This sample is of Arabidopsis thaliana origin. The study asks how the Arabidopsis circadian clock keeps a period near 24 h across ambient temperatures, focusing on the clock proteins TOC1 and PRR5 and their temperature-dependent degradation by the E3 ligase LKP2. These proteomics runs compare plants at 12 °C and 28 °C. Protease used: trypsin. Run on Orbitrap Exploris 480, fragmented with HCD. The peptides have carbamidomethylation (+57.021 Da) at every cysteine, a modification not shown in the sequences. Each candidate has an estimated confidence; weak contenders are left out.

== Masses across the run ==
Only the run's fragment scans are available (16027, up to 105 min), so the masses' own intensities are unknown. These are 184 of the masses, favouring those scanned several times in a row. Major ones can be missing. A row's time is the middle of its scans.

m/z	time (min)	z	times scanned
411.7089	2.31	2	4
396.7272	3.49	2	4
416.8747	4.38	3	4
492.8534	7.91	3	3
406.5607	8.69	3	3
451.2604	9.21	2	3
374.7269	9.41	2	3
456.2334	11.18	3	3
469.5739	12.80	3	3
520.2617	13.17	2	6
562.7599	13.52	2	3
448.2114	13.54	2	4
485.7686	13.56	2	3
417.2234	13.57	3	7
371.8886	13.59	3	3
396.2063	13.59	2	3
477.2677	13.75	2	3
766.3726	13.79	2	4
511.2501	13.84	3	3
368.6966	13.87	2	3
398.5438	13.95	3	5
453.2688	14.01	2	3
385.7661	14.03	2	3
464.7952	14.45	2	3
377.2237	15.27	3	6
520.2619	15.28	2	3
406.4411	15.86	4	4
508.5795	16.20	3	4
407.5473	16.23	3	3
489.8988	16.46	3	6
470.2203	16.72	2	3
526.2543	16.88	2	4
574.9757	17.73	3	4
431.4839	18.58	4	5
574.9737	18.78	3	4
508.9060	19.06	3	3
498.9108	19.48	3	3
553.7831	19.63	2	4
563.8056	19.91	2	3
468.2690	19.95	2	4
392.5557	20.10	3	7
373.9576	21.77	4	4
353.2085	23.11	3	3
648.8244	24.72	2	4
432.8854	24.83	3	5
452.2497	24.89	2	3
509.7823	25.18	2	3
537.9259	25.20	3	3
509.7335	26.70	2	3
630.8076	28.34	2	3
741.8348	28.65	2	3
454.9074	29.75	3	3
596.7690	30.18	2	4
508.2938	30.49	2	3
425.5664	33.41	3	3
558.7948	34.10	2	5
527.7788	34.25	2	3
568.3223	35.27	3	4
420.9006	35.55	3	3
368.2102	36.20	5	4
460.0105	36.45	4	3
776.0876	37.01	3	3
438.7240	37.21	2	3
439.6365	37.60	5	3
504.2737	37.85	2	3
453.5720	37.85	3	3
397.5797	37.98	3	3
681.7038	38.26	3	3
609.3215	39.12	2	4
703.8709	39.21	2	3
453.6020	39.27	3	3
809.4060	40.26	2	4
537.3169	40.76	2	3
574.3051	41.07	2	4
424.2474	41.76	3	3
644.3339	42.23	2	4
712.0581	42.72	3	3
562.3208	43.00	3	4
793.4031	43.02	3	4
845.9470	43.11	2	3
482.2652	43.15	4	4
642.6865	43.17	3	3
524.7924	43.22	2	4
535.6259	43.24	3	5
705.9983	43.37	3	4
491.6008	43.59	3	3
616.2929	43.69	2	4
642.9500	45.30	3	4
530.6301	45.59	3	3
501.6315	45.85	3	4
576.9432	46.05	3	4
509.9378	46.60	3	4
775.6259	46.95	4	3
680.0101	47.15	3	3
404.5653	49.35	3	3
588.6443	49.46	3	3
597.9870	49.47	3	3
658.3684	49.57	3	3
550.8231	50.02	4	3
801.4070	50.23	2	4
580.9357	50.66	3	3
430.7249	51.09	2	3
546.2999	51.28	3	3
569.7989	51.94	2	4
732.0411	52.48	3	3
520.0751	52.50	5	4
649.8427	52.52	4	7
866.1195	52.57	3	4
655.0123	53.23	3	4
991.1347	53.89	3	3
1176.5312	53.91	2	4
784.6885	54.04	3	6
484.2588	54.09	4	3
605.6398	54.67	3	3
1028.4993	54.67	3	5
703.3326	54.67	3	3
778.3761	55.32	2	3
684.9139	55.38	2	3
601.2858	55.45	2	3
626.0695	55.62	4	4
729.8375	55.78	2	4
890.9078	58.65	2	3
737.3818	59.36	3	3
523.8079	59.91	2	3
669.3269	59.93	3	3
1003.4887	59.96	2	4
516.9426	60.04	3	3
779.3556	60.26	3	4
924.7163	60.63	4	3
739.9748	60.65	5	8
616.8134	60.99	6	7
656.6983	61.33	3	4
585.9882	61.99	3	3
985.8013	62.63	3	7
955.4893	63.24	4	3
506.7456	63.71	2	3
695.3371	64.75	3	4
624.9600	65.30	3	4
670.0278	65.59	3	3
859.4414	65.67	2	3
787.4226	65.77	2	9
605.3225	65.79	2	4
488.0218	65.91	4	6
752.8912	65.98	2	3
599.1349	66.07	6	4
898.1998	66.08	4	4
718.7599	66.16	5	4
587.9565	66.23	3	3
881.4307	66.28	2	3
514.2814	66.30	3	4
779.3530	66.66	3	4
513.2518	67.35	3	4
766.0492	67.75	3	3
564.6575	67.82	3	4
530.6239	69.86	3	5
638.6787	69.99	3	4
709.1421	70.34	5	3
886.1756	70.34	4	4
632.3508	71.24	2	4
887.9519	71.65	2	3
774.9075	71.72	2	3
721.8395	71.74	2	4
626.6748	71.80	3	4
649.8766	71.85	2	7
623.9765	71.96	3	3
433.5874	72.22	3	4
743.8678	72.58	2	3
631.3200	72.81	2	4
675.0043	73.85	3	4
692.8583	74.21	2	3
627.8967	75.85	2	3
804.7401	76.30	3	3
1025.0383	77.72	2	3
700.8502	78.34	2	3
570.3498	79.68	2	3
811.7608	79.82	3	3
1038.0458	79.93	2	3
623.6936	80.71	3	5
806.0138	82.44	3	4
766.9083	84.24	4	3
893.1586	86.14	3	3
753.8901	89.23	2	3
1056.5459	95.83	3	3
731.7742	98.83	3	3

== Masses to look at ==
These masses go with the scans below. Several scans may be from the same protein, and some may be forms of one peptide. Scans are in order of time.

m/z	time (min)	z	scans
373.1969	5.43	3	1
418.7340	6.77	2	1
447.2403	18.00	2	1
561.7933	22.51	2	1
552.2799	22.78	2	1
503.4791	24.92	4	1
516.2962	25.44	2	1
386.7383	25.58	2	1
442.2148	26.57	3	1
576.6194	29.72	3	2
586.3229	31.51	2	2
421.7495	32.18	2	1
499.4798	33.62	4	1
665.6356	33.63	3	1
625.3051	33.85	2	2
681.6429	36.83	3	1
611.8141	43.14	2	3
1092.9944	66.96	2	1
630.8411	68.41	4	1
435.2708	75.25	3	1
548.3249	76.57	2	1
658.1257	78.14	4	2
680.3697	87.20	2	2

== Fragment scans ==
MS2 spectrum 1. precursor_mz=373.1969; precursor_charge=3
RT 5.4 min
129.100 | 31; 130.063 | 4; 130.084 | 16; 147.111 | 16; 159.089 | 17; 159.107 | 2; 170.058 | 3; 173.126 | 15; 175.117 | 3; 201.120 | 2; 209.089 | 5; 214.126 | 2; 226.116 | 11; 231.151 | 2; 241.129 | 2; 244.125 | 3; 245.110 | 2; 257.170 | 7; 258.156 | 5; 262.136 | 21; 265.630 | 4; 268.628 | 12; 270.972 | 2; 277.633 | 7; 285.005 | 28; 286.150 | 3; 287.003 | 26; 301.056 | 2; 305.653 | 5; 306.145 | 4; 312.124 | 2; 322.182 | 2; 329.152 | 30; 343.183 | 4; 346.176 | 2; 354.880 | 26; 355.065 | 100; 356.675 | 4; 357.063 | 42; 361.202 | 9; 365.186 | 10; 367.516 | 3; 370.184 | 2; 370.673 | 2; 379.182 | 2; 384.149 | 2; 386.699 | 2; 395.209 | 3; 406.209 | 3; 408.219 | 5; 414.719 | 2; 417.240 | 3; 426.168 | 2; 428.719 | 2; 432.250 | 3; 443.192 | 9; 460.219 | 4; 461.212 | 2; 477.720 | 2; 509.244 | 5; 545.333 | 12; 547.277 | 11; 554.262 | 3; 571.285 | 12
Sequence: RGDNKWVDK, 99%
Protein: Elongation factor Tu, chloroplastic (TUFA, P17745)
Labelled peaks: y1-H2O at 129.100 | y1-NH3 at 130.084 | y1 at 147.111 | immonium W at 159.089 | b2 at 214.126 | y2-H2O at 244.125 | y2-NH3 at 245.110 | y2 at 262.136 | y4-NH3++ at 265.630 | b5-NH3++ at 277.633 | b5++ at 286.150 | b3-NH3 at 312.124 | b3 at 329.152 | y3 at 361.202 | prec-NH3+++ at 367.516 | b6-H2O++ at 370.184 | b6-NH3++ at 370.673 | b6++ at 379.182 | y6-NH3++ at 386.699 | y6++ at 395.209 | b4-NH3 at 426.168 | b7++ at 428.719 | b4 at 443.192 | b8-NH3++ at 477.720 | y4 at 547.277 | b5-NH3 at 554.262 | b5 at 571.285

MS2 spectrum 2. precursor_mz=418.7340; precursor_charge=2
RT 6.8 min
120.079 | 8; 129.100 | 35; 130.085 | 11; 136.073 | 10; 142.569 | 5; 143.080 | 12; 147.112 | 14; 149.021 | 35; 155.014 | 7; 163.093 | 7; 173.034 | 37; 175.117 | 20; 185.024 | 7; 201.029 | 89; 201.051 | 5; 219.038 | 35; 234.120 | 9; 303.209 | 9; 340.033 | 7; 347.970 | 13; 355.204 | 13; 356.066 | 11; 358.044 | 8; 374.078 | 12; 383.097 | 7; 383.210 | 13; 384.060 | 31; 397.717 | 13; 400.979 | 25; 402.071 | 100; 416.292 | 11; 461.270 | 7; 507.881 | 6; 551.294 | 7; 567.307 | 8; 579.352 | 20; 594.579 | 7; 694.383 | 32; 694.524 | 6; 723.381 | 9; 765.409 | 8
Sequence: AADYLKR, 99%
Protein: GDSL esterase/lipase At1g29670 (At1g29670, Q9C7N4) (or a close relative)
Labelled peaks: immonium Y at 136.073 | b2 at 143.080 | y1 at 175.117 | y2 at 303.209 | y6++ at 383.210 | y3 at 416.292 | y4 at 579.352 | y5 at 694.383 | y6 at 765.409

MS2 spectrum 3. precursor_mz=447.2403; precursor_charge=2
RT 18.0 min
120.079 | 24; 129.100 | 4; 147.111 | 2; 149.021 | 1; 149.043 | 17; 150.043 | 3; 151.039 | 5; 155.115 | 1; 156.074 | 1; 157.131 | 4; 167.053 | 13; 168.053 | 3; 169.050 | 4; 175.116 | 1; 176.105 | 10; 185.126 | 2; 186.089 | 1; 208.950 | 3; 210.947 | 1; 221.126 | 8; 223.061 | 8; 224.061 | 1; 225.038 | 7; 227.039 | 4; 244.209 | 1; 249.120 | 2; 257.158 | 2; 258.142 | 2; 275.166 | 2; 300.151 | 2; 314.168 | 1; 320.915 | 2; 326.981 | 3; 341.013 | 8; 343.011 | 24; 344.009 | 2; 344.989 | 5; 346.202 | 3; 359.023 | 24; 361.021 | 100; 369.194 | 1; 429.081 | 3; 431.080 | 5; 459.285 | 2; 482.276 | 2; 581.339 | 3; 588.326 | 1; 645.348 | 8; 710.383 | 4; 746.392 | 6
Sequence: FTGELAQK, 99%
Protein: Phosphoethanolamine N-methyltransferase 2 (NMT2, Q944H0) (or a close relative)
Labelled peaks: immonium F at 120.079 | y1-H2O at 129.100 | y1 at 147.111 | a2 at 221.126 | b2 at 249.120 | y2-H2O at 257.158 | y2-NH3 at 258.142 | y2 at 275.166 | y6-H2O++ at 314.168 | y3 at 346.202 | y4 at 459.285 | y5 at 588.326 | y6 at 645.348 | y7 at 746.392
Probable second peptide in the scan: ALEVIHGR, 2+, precursor 447.76. Ions: y1 at 175.116 | b2 at 185.126 | y3 at 369.194 | y4 at 482.276 | y5 at 581.339 | y6 at 710.383

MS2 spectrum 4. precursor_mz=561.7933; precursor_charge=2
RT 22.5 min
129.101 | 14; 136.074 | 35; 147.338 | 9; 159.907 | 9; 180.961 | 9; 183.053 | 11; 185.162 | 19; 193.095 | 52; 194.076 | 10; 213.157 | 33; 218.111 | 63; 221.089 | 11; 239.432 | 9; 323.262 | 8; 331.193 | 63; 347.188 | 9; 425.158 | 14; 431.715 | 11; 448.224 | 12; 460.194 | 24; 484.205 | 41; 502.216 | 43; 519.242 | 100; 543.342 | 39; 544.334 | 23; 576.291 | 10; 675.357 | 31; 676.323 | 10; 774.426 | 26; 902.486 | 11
Sequence: GYQVVQTAEK, 99%
Protein: MA3 DOMAIN-CONTAINING TRANSLATION REGULATORY FACTOR 3 (MRF3, Q8W4Q4)
Labelled peaks: y1-H2O at 129.101 | immonium Y at 136.074 | a2 at 193.095 | b2 at 221.089 | y3 at 347.188 | y5 at 576.291 | y6 at 675.357 | y7 at 774.426 | y8 at 902.486

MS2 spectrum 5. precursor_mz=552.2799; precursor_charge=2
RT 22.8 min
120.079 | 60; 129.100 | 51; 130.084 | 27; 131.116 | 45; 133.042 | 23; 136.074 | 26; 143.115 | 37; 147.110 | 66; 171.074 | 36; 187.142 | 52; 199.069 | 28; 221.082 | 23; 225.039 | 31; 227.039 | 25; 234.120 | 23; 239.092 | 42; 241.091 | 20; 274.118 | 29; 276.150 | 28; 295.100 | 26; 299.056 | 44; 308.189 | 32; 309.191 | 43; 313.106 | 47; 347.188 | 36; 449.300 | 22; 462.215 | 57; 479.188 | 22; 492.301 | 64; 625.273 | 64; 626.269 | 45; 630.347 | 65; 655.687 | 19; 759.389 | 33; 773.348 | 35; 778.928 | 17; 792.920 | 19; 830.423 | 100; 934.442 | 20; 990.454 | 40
Sequence: ICAETGVTPR, 90%
Protein: hypothetical protein (At1g68300, A0A178W6R0)
Labelled peaks: immonium C(cam) at 133.042 | b2 at 274.118 | y6 at 630.347 | y7 at 759.389 | y8 at 830.423 | y9 at 990.454

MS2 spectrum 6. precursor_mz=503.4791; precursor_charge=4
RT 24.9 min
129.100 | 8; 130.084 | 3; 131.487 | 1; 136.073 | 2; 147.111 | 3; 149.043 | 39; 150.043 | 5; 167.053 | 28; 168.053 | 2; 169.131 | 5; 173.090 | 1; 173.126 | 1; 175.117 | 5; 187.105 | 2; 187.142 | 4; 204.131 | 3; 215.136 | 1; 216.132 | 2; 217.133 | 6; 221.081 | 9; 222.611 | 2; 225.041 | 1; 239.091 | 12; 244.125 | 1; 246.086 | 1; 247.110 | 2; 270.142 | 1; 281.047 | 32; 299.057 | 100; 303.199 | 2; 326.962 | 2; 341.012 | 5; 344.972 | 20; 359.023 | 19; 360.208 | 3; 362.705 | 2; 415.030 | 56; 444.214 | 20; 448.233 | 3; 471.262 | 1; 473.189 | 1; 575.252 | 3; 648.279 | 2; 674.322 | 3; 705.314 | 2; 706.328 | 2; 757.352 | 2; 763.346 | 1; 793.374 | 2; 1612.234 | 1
Sequence: IMNDKDEESKM(+15.99)VMPGDR, 65%; else IM(+15.99)NDKDEESKMVMPGDR, 20%
Protein: Elongation factor Tu, chloroplastic (TUFA, P17745)
Labelled peaks (first sequence): y1 at 175.117 | a2 at 217.133 | y4++ at 222.611 | y4 at 444.214 | y5 at 575.252 | y6 at 674.322 | y7-CH4SO at 757.352

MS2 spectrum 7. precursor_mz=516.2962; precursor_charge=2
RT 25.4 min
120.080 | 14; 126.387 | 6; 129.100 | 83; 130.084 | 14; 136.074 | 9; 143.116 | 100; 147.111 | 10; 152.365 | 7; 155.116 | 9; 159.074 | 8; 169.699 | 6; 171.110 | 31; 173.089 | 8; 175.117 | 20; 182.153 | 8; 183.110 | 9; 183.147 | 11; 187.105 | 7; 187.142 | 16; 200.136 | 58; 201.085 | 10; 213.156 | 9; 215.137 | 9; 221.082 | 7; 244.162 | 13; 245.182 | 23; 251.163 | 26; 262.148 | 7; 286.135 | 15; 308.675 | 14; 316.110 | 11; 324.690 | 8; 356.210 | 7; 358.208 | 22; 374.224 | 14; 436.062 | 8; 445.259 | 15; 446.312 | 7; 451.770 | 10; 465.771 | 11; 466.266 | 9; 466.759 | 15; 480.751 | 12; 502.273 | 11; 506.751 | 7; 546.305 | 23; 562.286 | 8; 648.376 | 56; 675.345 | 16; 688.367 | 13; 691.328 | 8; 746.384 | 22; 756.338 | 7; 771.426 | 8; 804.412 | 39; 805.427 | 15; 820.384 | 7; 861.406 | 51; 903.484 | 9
Sequence: KVLEFGNPK, 90%
Protein: hypothetical protein (At1g68300, A0A178W6R0)
Labelled peaks: immonium F at 120.080 | y1-H2O at 129.100 | y1-NH3 at 130.084 | y1 at 147.111 | y2 at 244.162 | y3 at 358.208 | y5 at 562.286 | y6 at 691.328 | y7 at 804.412 | y8 at 903.484

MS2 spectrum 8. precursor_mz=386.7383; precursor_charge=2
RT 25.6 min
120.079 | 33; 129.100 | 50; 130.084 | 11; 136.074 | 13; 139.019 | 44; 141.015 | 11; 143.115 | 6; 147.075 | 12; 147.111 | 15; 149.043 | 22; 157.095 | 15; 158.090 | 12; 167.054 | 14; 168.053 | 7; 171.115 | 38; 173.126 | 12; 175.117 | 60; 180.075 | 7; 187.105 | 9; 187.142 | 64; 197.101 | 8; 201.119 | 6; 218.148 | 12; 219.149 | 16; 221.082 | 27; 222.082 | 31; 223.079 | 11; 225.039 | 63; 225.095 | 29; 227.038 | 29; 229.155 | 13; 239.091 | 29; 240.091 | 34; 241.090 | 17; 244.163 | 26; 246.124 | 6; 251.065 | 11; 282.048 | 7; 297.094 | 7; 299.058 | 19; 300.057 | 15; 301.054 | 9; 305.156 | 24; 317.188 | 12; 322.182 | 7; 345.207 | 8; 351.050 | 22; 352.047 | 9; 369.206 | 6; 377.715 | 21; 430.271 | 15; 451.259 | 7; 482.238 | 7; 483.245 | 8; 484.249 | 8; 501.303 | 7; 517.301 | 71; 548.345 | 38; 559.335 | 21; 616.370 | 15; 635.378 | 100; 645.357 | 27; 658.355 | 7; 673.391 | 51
Sequence: VGVSIAAR, 99%
Protein: Clustered mitochondria protein homolog (AT9943_LOCUS13402, A0A7G2EQQ3)
Labelled peaks: a2 at 129.100 | b2 at 157.095 | y1-NH3 at 158.090 | y1 at 175.117 | y3 at 317.188 | y4 at 430.271 | y5 at 517.301 | y6 at 616.370 | y7 at 673.391

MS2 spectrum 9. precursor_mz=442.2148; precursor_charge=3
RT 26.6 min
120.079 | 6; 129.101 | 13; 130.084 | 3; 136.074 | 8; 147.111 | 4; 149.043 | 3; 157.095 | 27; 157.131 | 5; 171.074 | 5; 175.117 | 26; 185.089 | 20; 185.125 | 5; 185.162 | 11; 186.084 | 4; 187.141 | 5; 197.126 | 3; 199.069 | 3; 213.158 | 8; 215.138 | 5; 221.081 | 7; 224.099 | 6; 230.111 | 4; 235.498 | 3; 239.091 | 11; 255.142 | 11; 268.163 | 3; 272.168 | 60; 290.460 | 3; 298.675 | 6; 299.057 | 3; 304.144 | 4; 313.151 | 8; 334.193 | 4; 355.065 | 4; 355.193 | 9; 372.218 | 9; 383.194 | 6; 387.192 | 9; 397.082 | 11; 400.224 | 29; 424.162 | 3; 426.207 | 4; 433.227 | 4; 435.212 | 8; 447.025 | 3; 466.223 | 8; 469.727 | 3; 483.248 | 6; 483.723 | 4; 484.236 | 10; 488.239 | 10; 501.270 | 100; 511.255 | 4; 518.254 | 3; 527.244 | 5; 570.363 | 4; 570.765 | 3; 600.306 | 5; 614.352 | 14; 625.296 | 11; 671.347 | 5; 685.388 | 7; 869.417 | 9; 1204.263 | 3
Sequence: SPSPSPFHTPDR, 90%; else SPSPSPFHTDPR, 10%
Protein: Phospholipase-like protein (PEARLI 4) family protein (At4g38550, A0A1P8B5D8)
Labelled peaks (first sequence): immonium F at 120.079 | a2 at 157.095 | y1 at 175.117 | b2 at 185.089 | y5-H2O++ at 304.144 | y5++ at 313.151 | y3 at 387.192 | y7-H2O++ at 426.207 | y7++ at 435.212 | int. PSPSP at 466.223 | y8-H2O++ at 469.727 | y4 at 488.239 | y9-H2O++ at 518.254 | y9++ at 527.244 | y10++ at 570.765 | y5 at 625.296 | y7 at 869.417

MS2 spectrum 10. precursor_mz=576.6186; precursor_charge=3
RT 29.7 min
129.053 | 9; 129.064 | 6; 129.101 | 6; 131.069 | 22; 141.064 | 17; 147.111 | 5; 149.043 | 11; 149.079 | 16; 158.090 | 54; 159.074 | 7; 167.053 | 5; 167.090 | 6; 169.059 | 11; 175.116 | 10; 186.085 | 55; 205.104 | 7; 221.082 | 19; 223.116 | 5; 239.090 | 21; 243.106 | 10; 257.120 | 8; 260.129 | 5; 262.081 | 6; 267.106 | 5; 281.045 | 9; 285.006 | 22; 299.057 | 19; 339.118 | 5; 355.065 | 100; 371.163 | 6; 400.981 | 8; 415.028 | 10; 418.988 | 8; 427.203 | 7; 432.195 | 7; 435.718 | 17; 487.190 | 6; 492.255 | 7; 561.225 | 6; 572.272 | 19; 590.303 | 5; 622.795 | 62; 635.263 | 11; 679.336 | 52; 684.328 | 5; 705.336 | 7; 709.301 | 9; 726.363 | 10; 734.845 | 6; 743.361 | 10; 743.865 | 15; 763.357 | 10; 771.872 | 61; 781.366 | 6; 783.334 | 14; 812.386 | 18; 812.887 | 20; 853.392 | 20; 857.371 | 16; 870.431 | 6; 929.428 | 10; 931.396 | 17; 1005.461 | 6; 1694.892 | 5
Sequence: NAGQITCLPGQRPCR, 99%
Protein: GDSL esterase/lipase At1g29670 (At1g29670, Q9C7N4)
Labelled peaks: int. AG at 129.064 | a2 at 158.090 | b2-NH3 at 169.059 | y1 at 175.116 | b2 at 186.085 | b3 at 243.106 | int. AGQ at 257.120 | int. TC at 262.081 | b4 at 371.163 | y7-NH3++ at 427.203 | y3 at 432.195 | y7++ at 435.718 | y8++ at 492.255 | y9++ at 572.272 | y10++ at 622.795 | y11++ at 679.336 | y12-NH3++ at 734.845 | y12++ at 743.361 | y12++ iso1 at 743.865 | y13-NH3++ at 763.357 | y13++ at 771.872 | y7-NH3 at 853.392 | y7 at 870.431

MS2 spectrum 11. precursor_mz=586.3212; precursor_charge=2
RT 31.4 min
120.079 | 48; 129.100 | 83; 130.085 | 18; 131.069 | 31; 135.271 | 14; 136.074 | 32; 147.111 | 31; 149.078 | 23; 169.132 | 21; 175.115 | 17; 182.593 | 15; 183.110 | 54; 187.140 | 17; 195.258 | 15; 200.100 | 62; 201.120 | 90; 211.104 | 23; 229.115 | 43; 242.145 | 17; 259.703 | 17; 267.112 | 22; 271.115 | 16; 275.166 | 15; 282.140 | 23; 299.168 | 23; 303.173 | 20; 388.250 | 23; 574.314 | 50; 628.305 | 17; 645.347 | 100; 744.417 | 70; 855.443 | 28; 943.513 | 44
Sequence: EVAQVAGELQK, 99%
Protein: Probable plastid-lipid-associated protein 8, chloroplastic (PAP8, Q941D3)
Labelled peaks: y1-H2O at 129.100 | y1-NH3 at 130.085 | y1 at 147.111 | int. AQ at 200.100 | a2 at 201.120 | b2-H2O at 211.104 | b2 at 229.115 | int. LQ at 242.145 | y2 at 275.166 | b3-H2O at 282.140 | int. VAQ at 299.168 | y3 at 388.250 | y5 at 574.314 | y6 at 645.347 | y7 at 744.417 | y8-NH3 at 855.443 | y9 at 943.513

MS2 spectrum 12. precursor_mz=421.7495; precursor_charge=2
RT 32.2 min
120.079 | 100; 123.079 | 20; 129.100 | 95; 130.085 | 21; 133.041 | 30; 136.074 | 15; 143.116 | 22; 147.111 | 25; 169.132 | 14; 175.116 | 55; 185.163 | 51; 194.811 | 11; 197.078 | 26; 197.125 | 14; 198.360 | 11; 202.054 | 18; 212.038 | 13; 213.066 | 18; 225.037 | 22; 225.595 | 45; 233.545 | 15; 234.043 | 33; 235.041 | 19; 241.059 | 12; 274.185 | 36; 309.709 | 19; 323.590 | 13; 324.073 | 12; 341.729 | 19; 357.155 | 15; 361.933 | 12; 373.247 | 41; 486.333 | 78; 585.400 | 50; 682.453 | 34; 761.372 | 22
Sequence: CPVLVVR, 99%
Protein: hypothetical protein (At1g68300, A0A178W6R0)
Labelled peaks: a1 at 133.041 | y1 at 175.116 | y2 at 274.185 | y6++ at 341.729 | b3 at 357.155 | y3 at 373.247 | y4 at 486.333 | y5 at 585.400 | y6 at 682.453

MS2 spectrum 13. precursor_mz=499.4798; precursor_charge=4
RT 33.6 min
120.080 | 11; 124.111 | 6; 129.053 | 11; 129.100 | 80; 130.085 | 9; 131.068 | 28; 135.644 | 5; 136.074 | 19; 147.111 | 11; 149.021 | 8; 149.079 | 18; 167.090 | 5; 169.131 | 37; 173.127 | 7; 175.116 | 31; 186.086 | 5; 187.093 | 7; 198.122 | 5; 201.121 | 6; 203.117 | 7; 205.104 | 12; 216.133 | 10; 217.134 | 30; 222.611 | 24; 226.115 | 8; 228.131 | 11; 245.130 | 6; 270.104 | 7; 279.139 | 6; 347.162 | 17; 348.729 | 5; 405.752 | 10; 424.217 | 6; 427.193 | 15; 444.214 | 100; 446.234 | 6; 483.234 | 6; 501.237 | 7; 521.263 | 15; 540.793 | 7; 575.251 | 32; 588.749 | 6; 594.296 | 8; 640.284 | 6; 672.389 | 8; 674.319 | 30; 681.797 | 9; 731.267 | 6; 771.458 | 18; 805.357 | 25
Sequence: IMNDKDEESKMVMPGDR, 90%
Protein: Elongation factor Tu, chloroplastic (TUFA, P17745)
Labelled peaks: y1 at 175.116 | int. SK-H2O at 198.122 | int. SK at 216.133 | a2 at 217.134 | y4++ at 222.611 | b2 at 245.130 | int. PGD at 270.104 | y3 at 347.162 | y4 at 444.214 | int. SKMV at 446.234 | y5 at 575.251 | y6 at 674.319 | y7 at 805.357

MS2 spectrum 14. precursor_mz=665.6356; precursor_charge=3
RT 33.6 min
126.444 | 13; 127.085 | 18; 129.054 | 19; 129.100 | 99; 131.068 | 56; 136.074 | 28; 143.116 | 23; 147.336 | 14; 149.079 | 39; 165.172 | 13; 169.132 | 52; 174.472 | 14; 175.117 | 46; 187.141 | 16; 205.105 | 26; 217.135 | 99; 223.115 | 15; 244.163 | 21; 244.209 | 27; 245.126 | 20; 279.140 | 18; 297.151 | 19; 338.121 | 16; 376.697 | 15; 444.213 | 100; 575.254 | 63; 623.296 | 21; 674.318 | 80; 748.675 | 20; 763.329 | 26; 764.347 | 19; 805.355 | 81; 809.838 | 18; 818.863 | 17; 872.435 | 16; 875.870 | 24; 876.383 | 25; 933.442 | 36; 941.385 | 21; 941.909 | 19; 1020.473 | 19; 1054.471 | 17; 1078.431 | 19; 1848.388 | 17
The same neutral mass as scan 13, in a different charge state and at about the same time. The peaks in common include that scan's b2, y1, y4, y5, y6 and y7.
Sequence: IMNDKDEESKMVMPGDR, 90%
Protein: Elongation factor Tu, chloroplastic (TUFA, P17745)
Labelled peaks: y1 at 175.117 | a2 at 217.135 | b2 at 245.126 | y4 at 444.213 | y5 at 575.254 | y6 at 674.318 | y7 at 805.355 | y14++ at 818.863 | y15++ at 875.870 | y8 at 933.442 | y16++ at 941.385 | y9 at 1020.473

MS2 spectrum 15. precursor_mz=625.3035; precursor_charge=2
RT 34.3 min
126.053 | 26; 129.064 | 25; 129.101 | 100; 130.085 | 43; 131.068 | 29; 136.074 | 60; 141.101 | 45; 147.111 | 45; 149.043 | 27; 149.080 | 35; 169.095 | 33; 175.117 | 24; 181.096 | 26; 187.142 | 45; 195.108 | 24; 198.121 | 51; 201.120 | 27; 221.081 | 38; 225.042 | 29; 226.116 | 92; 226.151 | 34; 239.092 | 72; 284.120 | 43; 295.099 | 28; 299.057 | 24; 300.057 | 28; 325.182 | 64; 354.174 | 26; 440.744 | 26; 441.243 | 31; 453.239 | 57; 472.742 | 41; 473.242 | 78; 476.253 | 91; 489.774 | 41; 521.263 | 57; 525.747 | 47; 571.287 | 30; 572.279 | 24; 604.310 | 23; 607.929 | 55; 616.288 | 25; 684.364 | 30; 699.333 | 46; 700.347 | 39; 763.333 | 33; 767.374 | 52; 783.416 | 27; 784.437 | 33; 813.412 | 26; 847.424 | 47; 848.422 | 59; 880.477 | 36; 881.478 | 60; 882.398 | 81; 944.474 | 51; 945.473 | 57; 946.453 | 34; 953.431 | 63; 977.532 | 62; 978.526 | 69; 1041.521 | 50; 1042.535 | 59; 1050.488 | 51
Sequence: AGAPADYQPGFR, 99%
Protein: Small ribosomal subunit protein eS10y (RPS10B, Q9FFS8)
Labelled peaks: b2 at 129.064 | immonium Y at 136.074 | y1 at 175.117 | y4 at 476.253 | y9++ at 525.747 | y5 at 604.310 | prec-H2O++ at 616.288 | y6 at 767.374 | y7 at 882.398 | y8 at 953.431 | y9 at 1050.488

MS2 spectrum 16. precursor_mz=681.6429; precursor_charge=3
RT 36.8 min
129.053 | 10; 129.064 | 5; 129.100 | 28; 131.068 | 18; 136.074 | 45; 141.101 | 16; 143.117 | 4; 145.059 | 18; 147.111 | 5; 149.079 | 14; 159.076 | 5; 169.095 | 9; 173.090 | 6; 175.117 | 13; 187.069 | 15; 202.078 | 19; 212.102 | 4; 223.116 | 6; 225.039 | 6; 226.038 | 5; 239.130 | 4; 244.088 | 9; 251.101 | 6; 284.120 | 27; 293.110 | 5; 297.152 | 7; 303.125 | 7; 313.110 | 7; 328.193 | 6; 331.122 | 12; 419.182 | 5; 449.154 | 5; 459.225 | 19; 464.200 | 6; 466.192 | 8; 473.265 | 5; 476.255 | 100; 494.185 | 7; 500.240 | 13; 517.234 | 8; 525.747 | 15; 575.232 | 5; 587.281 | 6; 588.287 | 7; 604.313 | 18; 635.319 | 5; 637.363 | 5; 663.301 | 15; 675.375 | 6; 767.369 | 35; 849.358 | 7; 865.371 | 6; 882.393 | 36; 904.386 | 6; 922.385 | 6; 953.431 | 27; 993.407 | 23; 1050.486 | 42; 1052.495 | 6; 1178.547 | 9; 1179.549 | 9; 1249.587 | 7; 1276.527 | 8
Compared with scan 15, this peptide measures about 793.31 Da heavier. Recurring here: scan 15's y1, y4, y5, y6, y7, y8, y9 and y9++. Shifted by that mass: scan 15's b2 to 922.385 (b10 here).
Sequence: SGGEYGDKAGAPADYQPGFR, 99%
Protein: Small ribosomal subunit protein eS10y (RPS10B, Q9FFS8)
Labelled peaks: int. AG at 129.064 | immonium Y at 136.074 | int. AP-CO at 141.101 | b2 at 145.059 | int. GE-CO at 159.076 | int. AP at 169.095 | y1 at 175.117 | int. GE at 187.069 | b3 at 202.078 | int. GGE at 244.088 | int. PAD at 284.120 | int. EY at 293.110 | int. AGAP at 297.152 | a4 at 303.125 | b4-H2O at 313.110 | int. KAGA at 328.193 | b4 at 331.122 | y4-NH3 at 459.225 | y4 at 476.255 | b5 at 494.185 | y9-NH3++ at 517.234 | y9++ at 525.747 | y5-NH3 at 587.281 | y5 at 604.313 | y6 at 767.369 | b9 at 865.371 | y7 at 882.393 | b10 at 922.385 | y8 at 953.431 | b11 at 993.407 | y9 at 1050.486 | y11 at 1178.547 | y11 iso1 at 1179.549 | y12 at 1249.587 | b14 at 1276.527

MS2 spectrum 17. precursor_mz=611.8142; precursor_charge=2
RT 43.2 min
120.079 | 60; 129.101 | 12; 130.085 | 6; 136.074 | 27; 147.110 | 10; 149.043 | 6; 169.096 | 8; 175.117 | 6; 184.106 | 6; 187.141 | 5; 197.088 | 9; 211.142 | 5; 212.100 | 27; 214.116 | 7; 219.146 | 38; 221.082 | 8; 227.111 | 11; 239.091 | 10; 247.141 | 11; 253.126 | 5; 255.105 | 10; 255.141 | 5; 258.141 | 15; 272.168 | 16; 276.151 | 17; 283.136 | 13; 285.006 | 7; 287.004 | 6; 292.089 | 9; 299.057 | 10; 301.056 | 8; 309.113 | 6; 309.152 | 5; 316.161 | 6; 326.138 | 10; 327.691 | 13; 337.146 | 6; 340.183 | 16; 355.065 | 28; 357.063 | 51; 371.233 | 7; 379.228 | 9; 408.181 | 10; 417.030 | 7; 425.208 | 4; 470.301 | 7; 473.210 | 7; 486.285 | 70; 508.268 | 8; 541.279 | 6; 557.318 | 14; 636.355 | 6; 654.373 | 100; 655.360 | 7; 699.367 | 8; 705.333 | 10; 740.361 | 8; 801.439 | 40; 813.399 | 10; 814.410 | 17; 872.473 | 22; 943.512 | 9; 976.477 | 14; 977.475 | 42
Sequence: FVYNNDVVPR, 99%
Protein: hypothetical protein (AT9943_LOCUS3214, A0A7G2E0W2)
Labelled peaks: immonium F at 120.079 | immonium Y at 136.074 | y1 at 175.117 | a2 at 219.146 | b2 at 247.141 | y2-NH3 at 255.141 | y2 at 272.168 | y3 at 371.233 | y4 at 470.301 | y6 at 699.367 | y7 at 813.399 | y8 at 976.477

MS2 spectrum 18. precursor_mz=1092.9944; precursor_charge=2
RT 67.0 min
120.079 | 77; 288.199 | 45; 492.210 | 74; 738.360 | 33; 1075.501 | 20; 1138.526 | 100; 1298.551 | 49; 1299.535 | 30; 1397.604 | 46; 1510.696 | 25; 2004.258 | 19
Sequence: LTQDGCIVCPSTDSTFDLR, 60%
Protein: hypothetical protein (AN1_LOCUS6189, A0A654EN28), if the peptide is right
Labelled peaks: immonium F at 120.079 | y2 at 288.199 | y10 at 1138.526 | y11 at 1298.551 | y13 at 1510.696

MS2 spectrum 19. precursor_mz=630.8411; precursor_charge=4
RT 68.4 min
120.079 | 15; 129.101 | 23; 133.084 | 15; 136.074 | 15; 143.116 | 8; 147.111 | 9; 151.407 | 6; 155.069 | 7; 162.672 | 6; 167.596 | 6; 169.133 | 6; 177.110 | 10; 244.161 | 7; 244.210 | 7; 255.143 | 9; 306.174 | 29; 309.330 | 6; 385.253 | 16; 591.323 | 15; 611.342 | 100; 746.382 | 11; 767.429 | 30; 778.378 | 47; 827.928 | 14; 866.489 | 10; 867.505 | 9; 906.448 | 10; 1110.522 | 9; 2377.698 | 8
Sequence: GIM(+15.99)KPRPVSQAMQDVVGVPEIPR, 85%
Protein: hypothetical protein (At4g34290, A0A178UX40)
Labelled peaks: a2 at 143.116 | y2-NH3 at 255.143 | y5++ at 306.174 | y3 at 385.253 | b11++ at 591.323 | y5 at 611.342 | y7 at 767.429 | b14++ at 778.378 | y8 at 866.489

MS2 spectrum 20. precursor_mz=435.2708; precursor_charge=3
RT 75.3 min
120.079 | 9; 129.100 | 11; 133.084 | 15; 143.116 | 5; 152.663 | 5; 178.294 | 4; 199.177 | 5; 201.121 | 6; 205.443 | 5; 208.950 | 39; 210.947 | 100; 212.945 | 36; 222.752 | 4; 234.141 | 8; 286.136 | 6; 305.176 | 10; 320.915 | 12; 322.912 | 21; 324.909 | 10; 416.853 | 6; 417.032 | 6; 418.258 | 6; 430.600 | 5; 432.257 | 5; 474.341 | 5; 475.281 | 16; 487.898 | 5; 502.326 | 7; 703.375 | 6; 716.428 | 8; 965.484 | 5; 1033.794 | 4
Sequence: KLFLVDLGLASK, 90%
Protein: non-specific serine/threonine protein kinase (AT9943_LOCUS7689, A0A7G2EDA2)
Labelled peaks: immonium F at 120.079 | y1-H2O at 129.100 | y4-NH3++ at 201.121 | y2 at 234.141 | y3 at 305.176 | y4 at 418.258 | y5 at 475.281 | b4 at 502.326 | y7 at 703.375 | b6 at 716.428

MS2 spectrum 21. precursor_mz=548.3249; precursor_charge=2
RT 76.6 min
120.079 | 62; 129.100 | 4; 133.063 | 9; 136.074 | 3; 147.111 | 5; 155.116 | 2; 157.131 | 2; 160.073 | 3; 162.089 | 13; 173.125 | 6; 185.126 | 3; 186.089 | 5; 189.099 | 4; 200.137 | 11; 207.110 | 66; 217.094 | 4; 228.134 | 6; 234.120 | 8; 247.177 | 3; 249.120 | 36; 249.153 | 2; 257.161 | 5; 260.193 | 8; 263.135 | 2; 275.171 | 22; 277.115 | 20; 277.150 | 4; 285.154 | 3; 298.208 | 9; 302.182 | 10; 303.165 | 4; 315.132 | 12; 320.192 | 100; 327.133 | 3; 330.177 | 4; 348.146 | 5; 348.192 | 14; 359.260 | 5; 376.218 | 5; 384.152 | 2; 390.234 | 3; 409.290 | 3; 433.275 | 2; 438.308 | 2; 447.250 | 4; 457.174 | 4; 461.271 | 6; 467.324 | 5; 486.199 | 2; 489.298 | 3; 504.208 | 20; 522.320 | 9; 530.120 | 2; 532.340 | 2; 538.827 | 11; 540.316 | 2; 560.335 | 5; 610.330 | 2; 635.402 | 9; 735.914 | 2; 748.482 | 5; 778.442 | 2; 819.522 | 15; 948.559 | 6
Sequence: FEAIIYVLK, 99%
Protein: Elongation factor Tu, chloroplastic (TUFA, P17745)
Labelled peaks: immonium F at 120.079 | y1-H2O at 129.100 | immonium Y at 136.074 | y1 at 147.111 | a2 at 249.120 | y2 at 260.193 | b2 at 277.115 | int. AII at 298.208 | b3 at 348.146 | y3 at 359.260 | int. IYV at 376.218 | int. IIY at 390.234 | int. AIIY at 461.271 | int. IIYV at 489.298 | y4 at 522.320 | y5 at 635.402 | y6 at 748.482 | y7 at 819.522 | y8 at 948.559

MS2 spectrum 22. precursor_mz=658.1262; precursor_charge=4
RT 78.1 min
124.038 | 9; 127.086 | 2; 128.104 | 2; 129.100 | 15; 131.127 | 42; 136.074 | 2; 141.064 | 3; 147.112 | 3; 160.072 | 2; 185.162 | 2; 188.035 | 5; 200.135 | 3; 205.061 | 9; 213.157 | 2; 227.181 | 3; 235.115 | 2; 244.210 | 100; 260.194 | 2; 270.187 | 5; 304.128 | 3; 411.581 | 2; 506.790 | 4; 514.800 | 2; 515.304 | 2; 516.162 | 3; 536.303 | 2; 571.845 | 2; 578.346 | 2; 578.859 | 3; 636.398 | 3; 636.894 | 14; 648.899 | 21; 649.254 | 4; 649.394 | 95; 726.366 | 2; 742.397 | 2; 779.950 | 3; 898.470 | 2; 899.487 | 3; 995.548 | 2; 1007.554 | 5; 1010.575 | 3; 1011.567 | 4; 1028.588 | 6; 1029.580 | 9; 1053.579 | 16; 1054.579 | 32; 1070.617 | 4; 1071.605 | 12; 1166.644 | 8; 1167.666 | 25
Sequence: GM(+15.99)VLAKPGSITPHTKFEAIIYVLK, 90%
Protein: Elongation factor Tu, chloroplastic (TUFA, P17745)
Labelled peaks: y1-H2O at 129.100 | immonium Y at 136.074 | b2-CH4SO at 141.064 | y1 at 147.112 | b2 at 205.061 | y2 at 260.194 | b3 at 304.128 | b11++ at 536.303 | b7-CH4SO at 649.394 | y13++ at 779.950 | y18++ at 1007.554 | b11-H2O at 1053.579 | b20++ at 1054.579 | b11 at 1071.605

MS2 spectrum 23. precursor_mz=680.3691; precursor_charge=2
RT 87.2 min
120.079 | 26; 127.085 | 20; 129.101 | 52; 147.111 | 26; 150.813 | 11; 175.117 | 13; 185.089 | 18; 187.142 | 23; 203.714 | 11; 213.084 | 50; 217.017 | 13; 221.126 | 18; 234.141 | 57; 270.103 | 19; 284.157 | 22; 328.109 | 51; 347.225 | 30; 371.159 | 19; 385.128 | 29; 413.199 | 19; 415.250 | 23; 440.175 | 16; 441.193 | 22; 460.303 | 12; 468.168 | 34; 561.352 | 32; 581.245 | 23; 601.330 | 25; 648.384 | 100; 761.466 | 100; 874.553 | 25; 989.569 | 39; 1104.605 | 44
Sequence: TGPDDLISTLLSK, 99%
Protein: Probable plastid-lipid-associated protein 8, chloroplastic (PAP8, Q941D3)
Labelled peaks: y1-H2O at 129.101 | y1 at 147.111 | int. PD-CO at 185.089 | int. PD at 213.084 | y2 at 234.141 | int. GPD at 270.103 | int. PDD at 328.109 | y3 at 347.225 | int. GPDD at 385.128 | int. LIST at 415.250 | int. PDDL at 441.193 | y4 at 460.303 | b5-H2O at 468.168 | y5 at 561.352 | b6-H2O at 581.245 | y11++ at 601.330 | y6 at 648.384 | y7 at 761.466 | y8 at 874.553 | y9 at 989.569 | y10 at 1104.605

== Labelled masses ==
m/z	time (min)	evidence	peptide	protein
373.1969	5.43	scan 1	RGDNKWVDK	TUFA
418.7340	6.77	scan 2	AADYLKR	At1g29670 (or a close relative)
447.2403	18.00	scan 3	FTGELAQK	NMT2 (or a close relative)
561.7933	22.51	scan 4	GYQVVQTAEK	MRF3
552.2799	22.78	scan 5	ICAETGVTPR	hypothetical protein (A0A178W6R0)
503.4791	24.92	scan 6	IMNDKDEESKM(+15.99)VMPGDR (site uncertain)	TUFA
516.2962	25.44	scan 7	KVLEFGNPK	hypothetical protein (A0A178W6R0)
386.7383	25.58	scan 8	VGVSIAAR	Clustered mitochondria protein homolog (A0A7G2EQQ3)
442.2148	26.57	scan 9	SPSPSPFHTPDR	Phospholipase-like protein (PEARLI 4) family protein (A0A1P8B5D8)
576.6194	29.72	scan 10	NAGQITCLPGQRPCR	At1g29670
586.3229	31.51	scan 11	EVAQVAGELQK	PAP8
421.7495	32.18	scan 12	CPVLVVR	hypothetical protein (A0A178W6R0)
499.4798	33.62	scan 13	IMNDKDEESKMVMPGDR	TUFA
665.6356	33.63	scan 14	IMNDKDEESKMVMPGDR	TUFA
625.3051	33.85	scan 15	AGAPADYQPGFR	RPS10B
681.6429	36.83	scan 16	SGGEYGDKAGAPADYQPGFR	RPS10B
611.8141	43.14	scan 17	FVYNNDVVPR	hypothetical protein (A0A7G2E0W2)
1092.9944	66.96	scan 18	LTQDGCIVCPSTDSTFDLR (uncertain)	hypothetical protein (A0A654EN28), if the peptide is right
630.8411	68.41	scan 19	GIM(+15.99)KPRPVSQAMQDVVGVPEIPR	hypothetical protein (A0A178UX40)
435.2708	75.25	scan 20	KLFLVDLGLASK	non-specific serine/threonine protein kinase (A0A7G2EDA2)
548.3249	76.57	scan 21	FEAIIYVLK	TUFA
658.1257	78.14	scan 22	GM(+15.99)VLAKPGSITPHTKFEAIIYVLK	TUFA
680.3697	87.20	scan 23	TGPDDLISTLLSK	PAP8

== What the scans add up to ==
- Scans 1, 6, 13, 14, 21 and 22: 4 peptides of Elongation factor Tu, chloroplastic (TUFA, P17745). These scans cover residues 257-265, 367-390 and 422-438 of its 476 residues.
- Scans 2 and 10: 2 peptides of GDSL esterase/lipase At1g29670 (At1g29670, Q9C7N4). These scans cover residues 153-159 and 304-318 of its 363 residues. 1 of the peptides could also come from a close relative.
- Scans 5, 7 and 12: 3 peptides of hypothetical protein (At1g68300, A0A178W6R0). These scans cover residues 90-108 and 151-157 of its 160 residues.
- Scans 11 and 23: 2 peptides of Probable plastid-lipid-associated protein 8, chloroplastic (PAP8, Q941D3). These scans cover residues 63-75 and 92-102 of its 239 residues.
- Scans 15 and 16: 2 peptides of Small ribosomal subunit protein eS10y (RPS10B, Q9FFS8). These scans cover residues 134-153 of its 180 residues.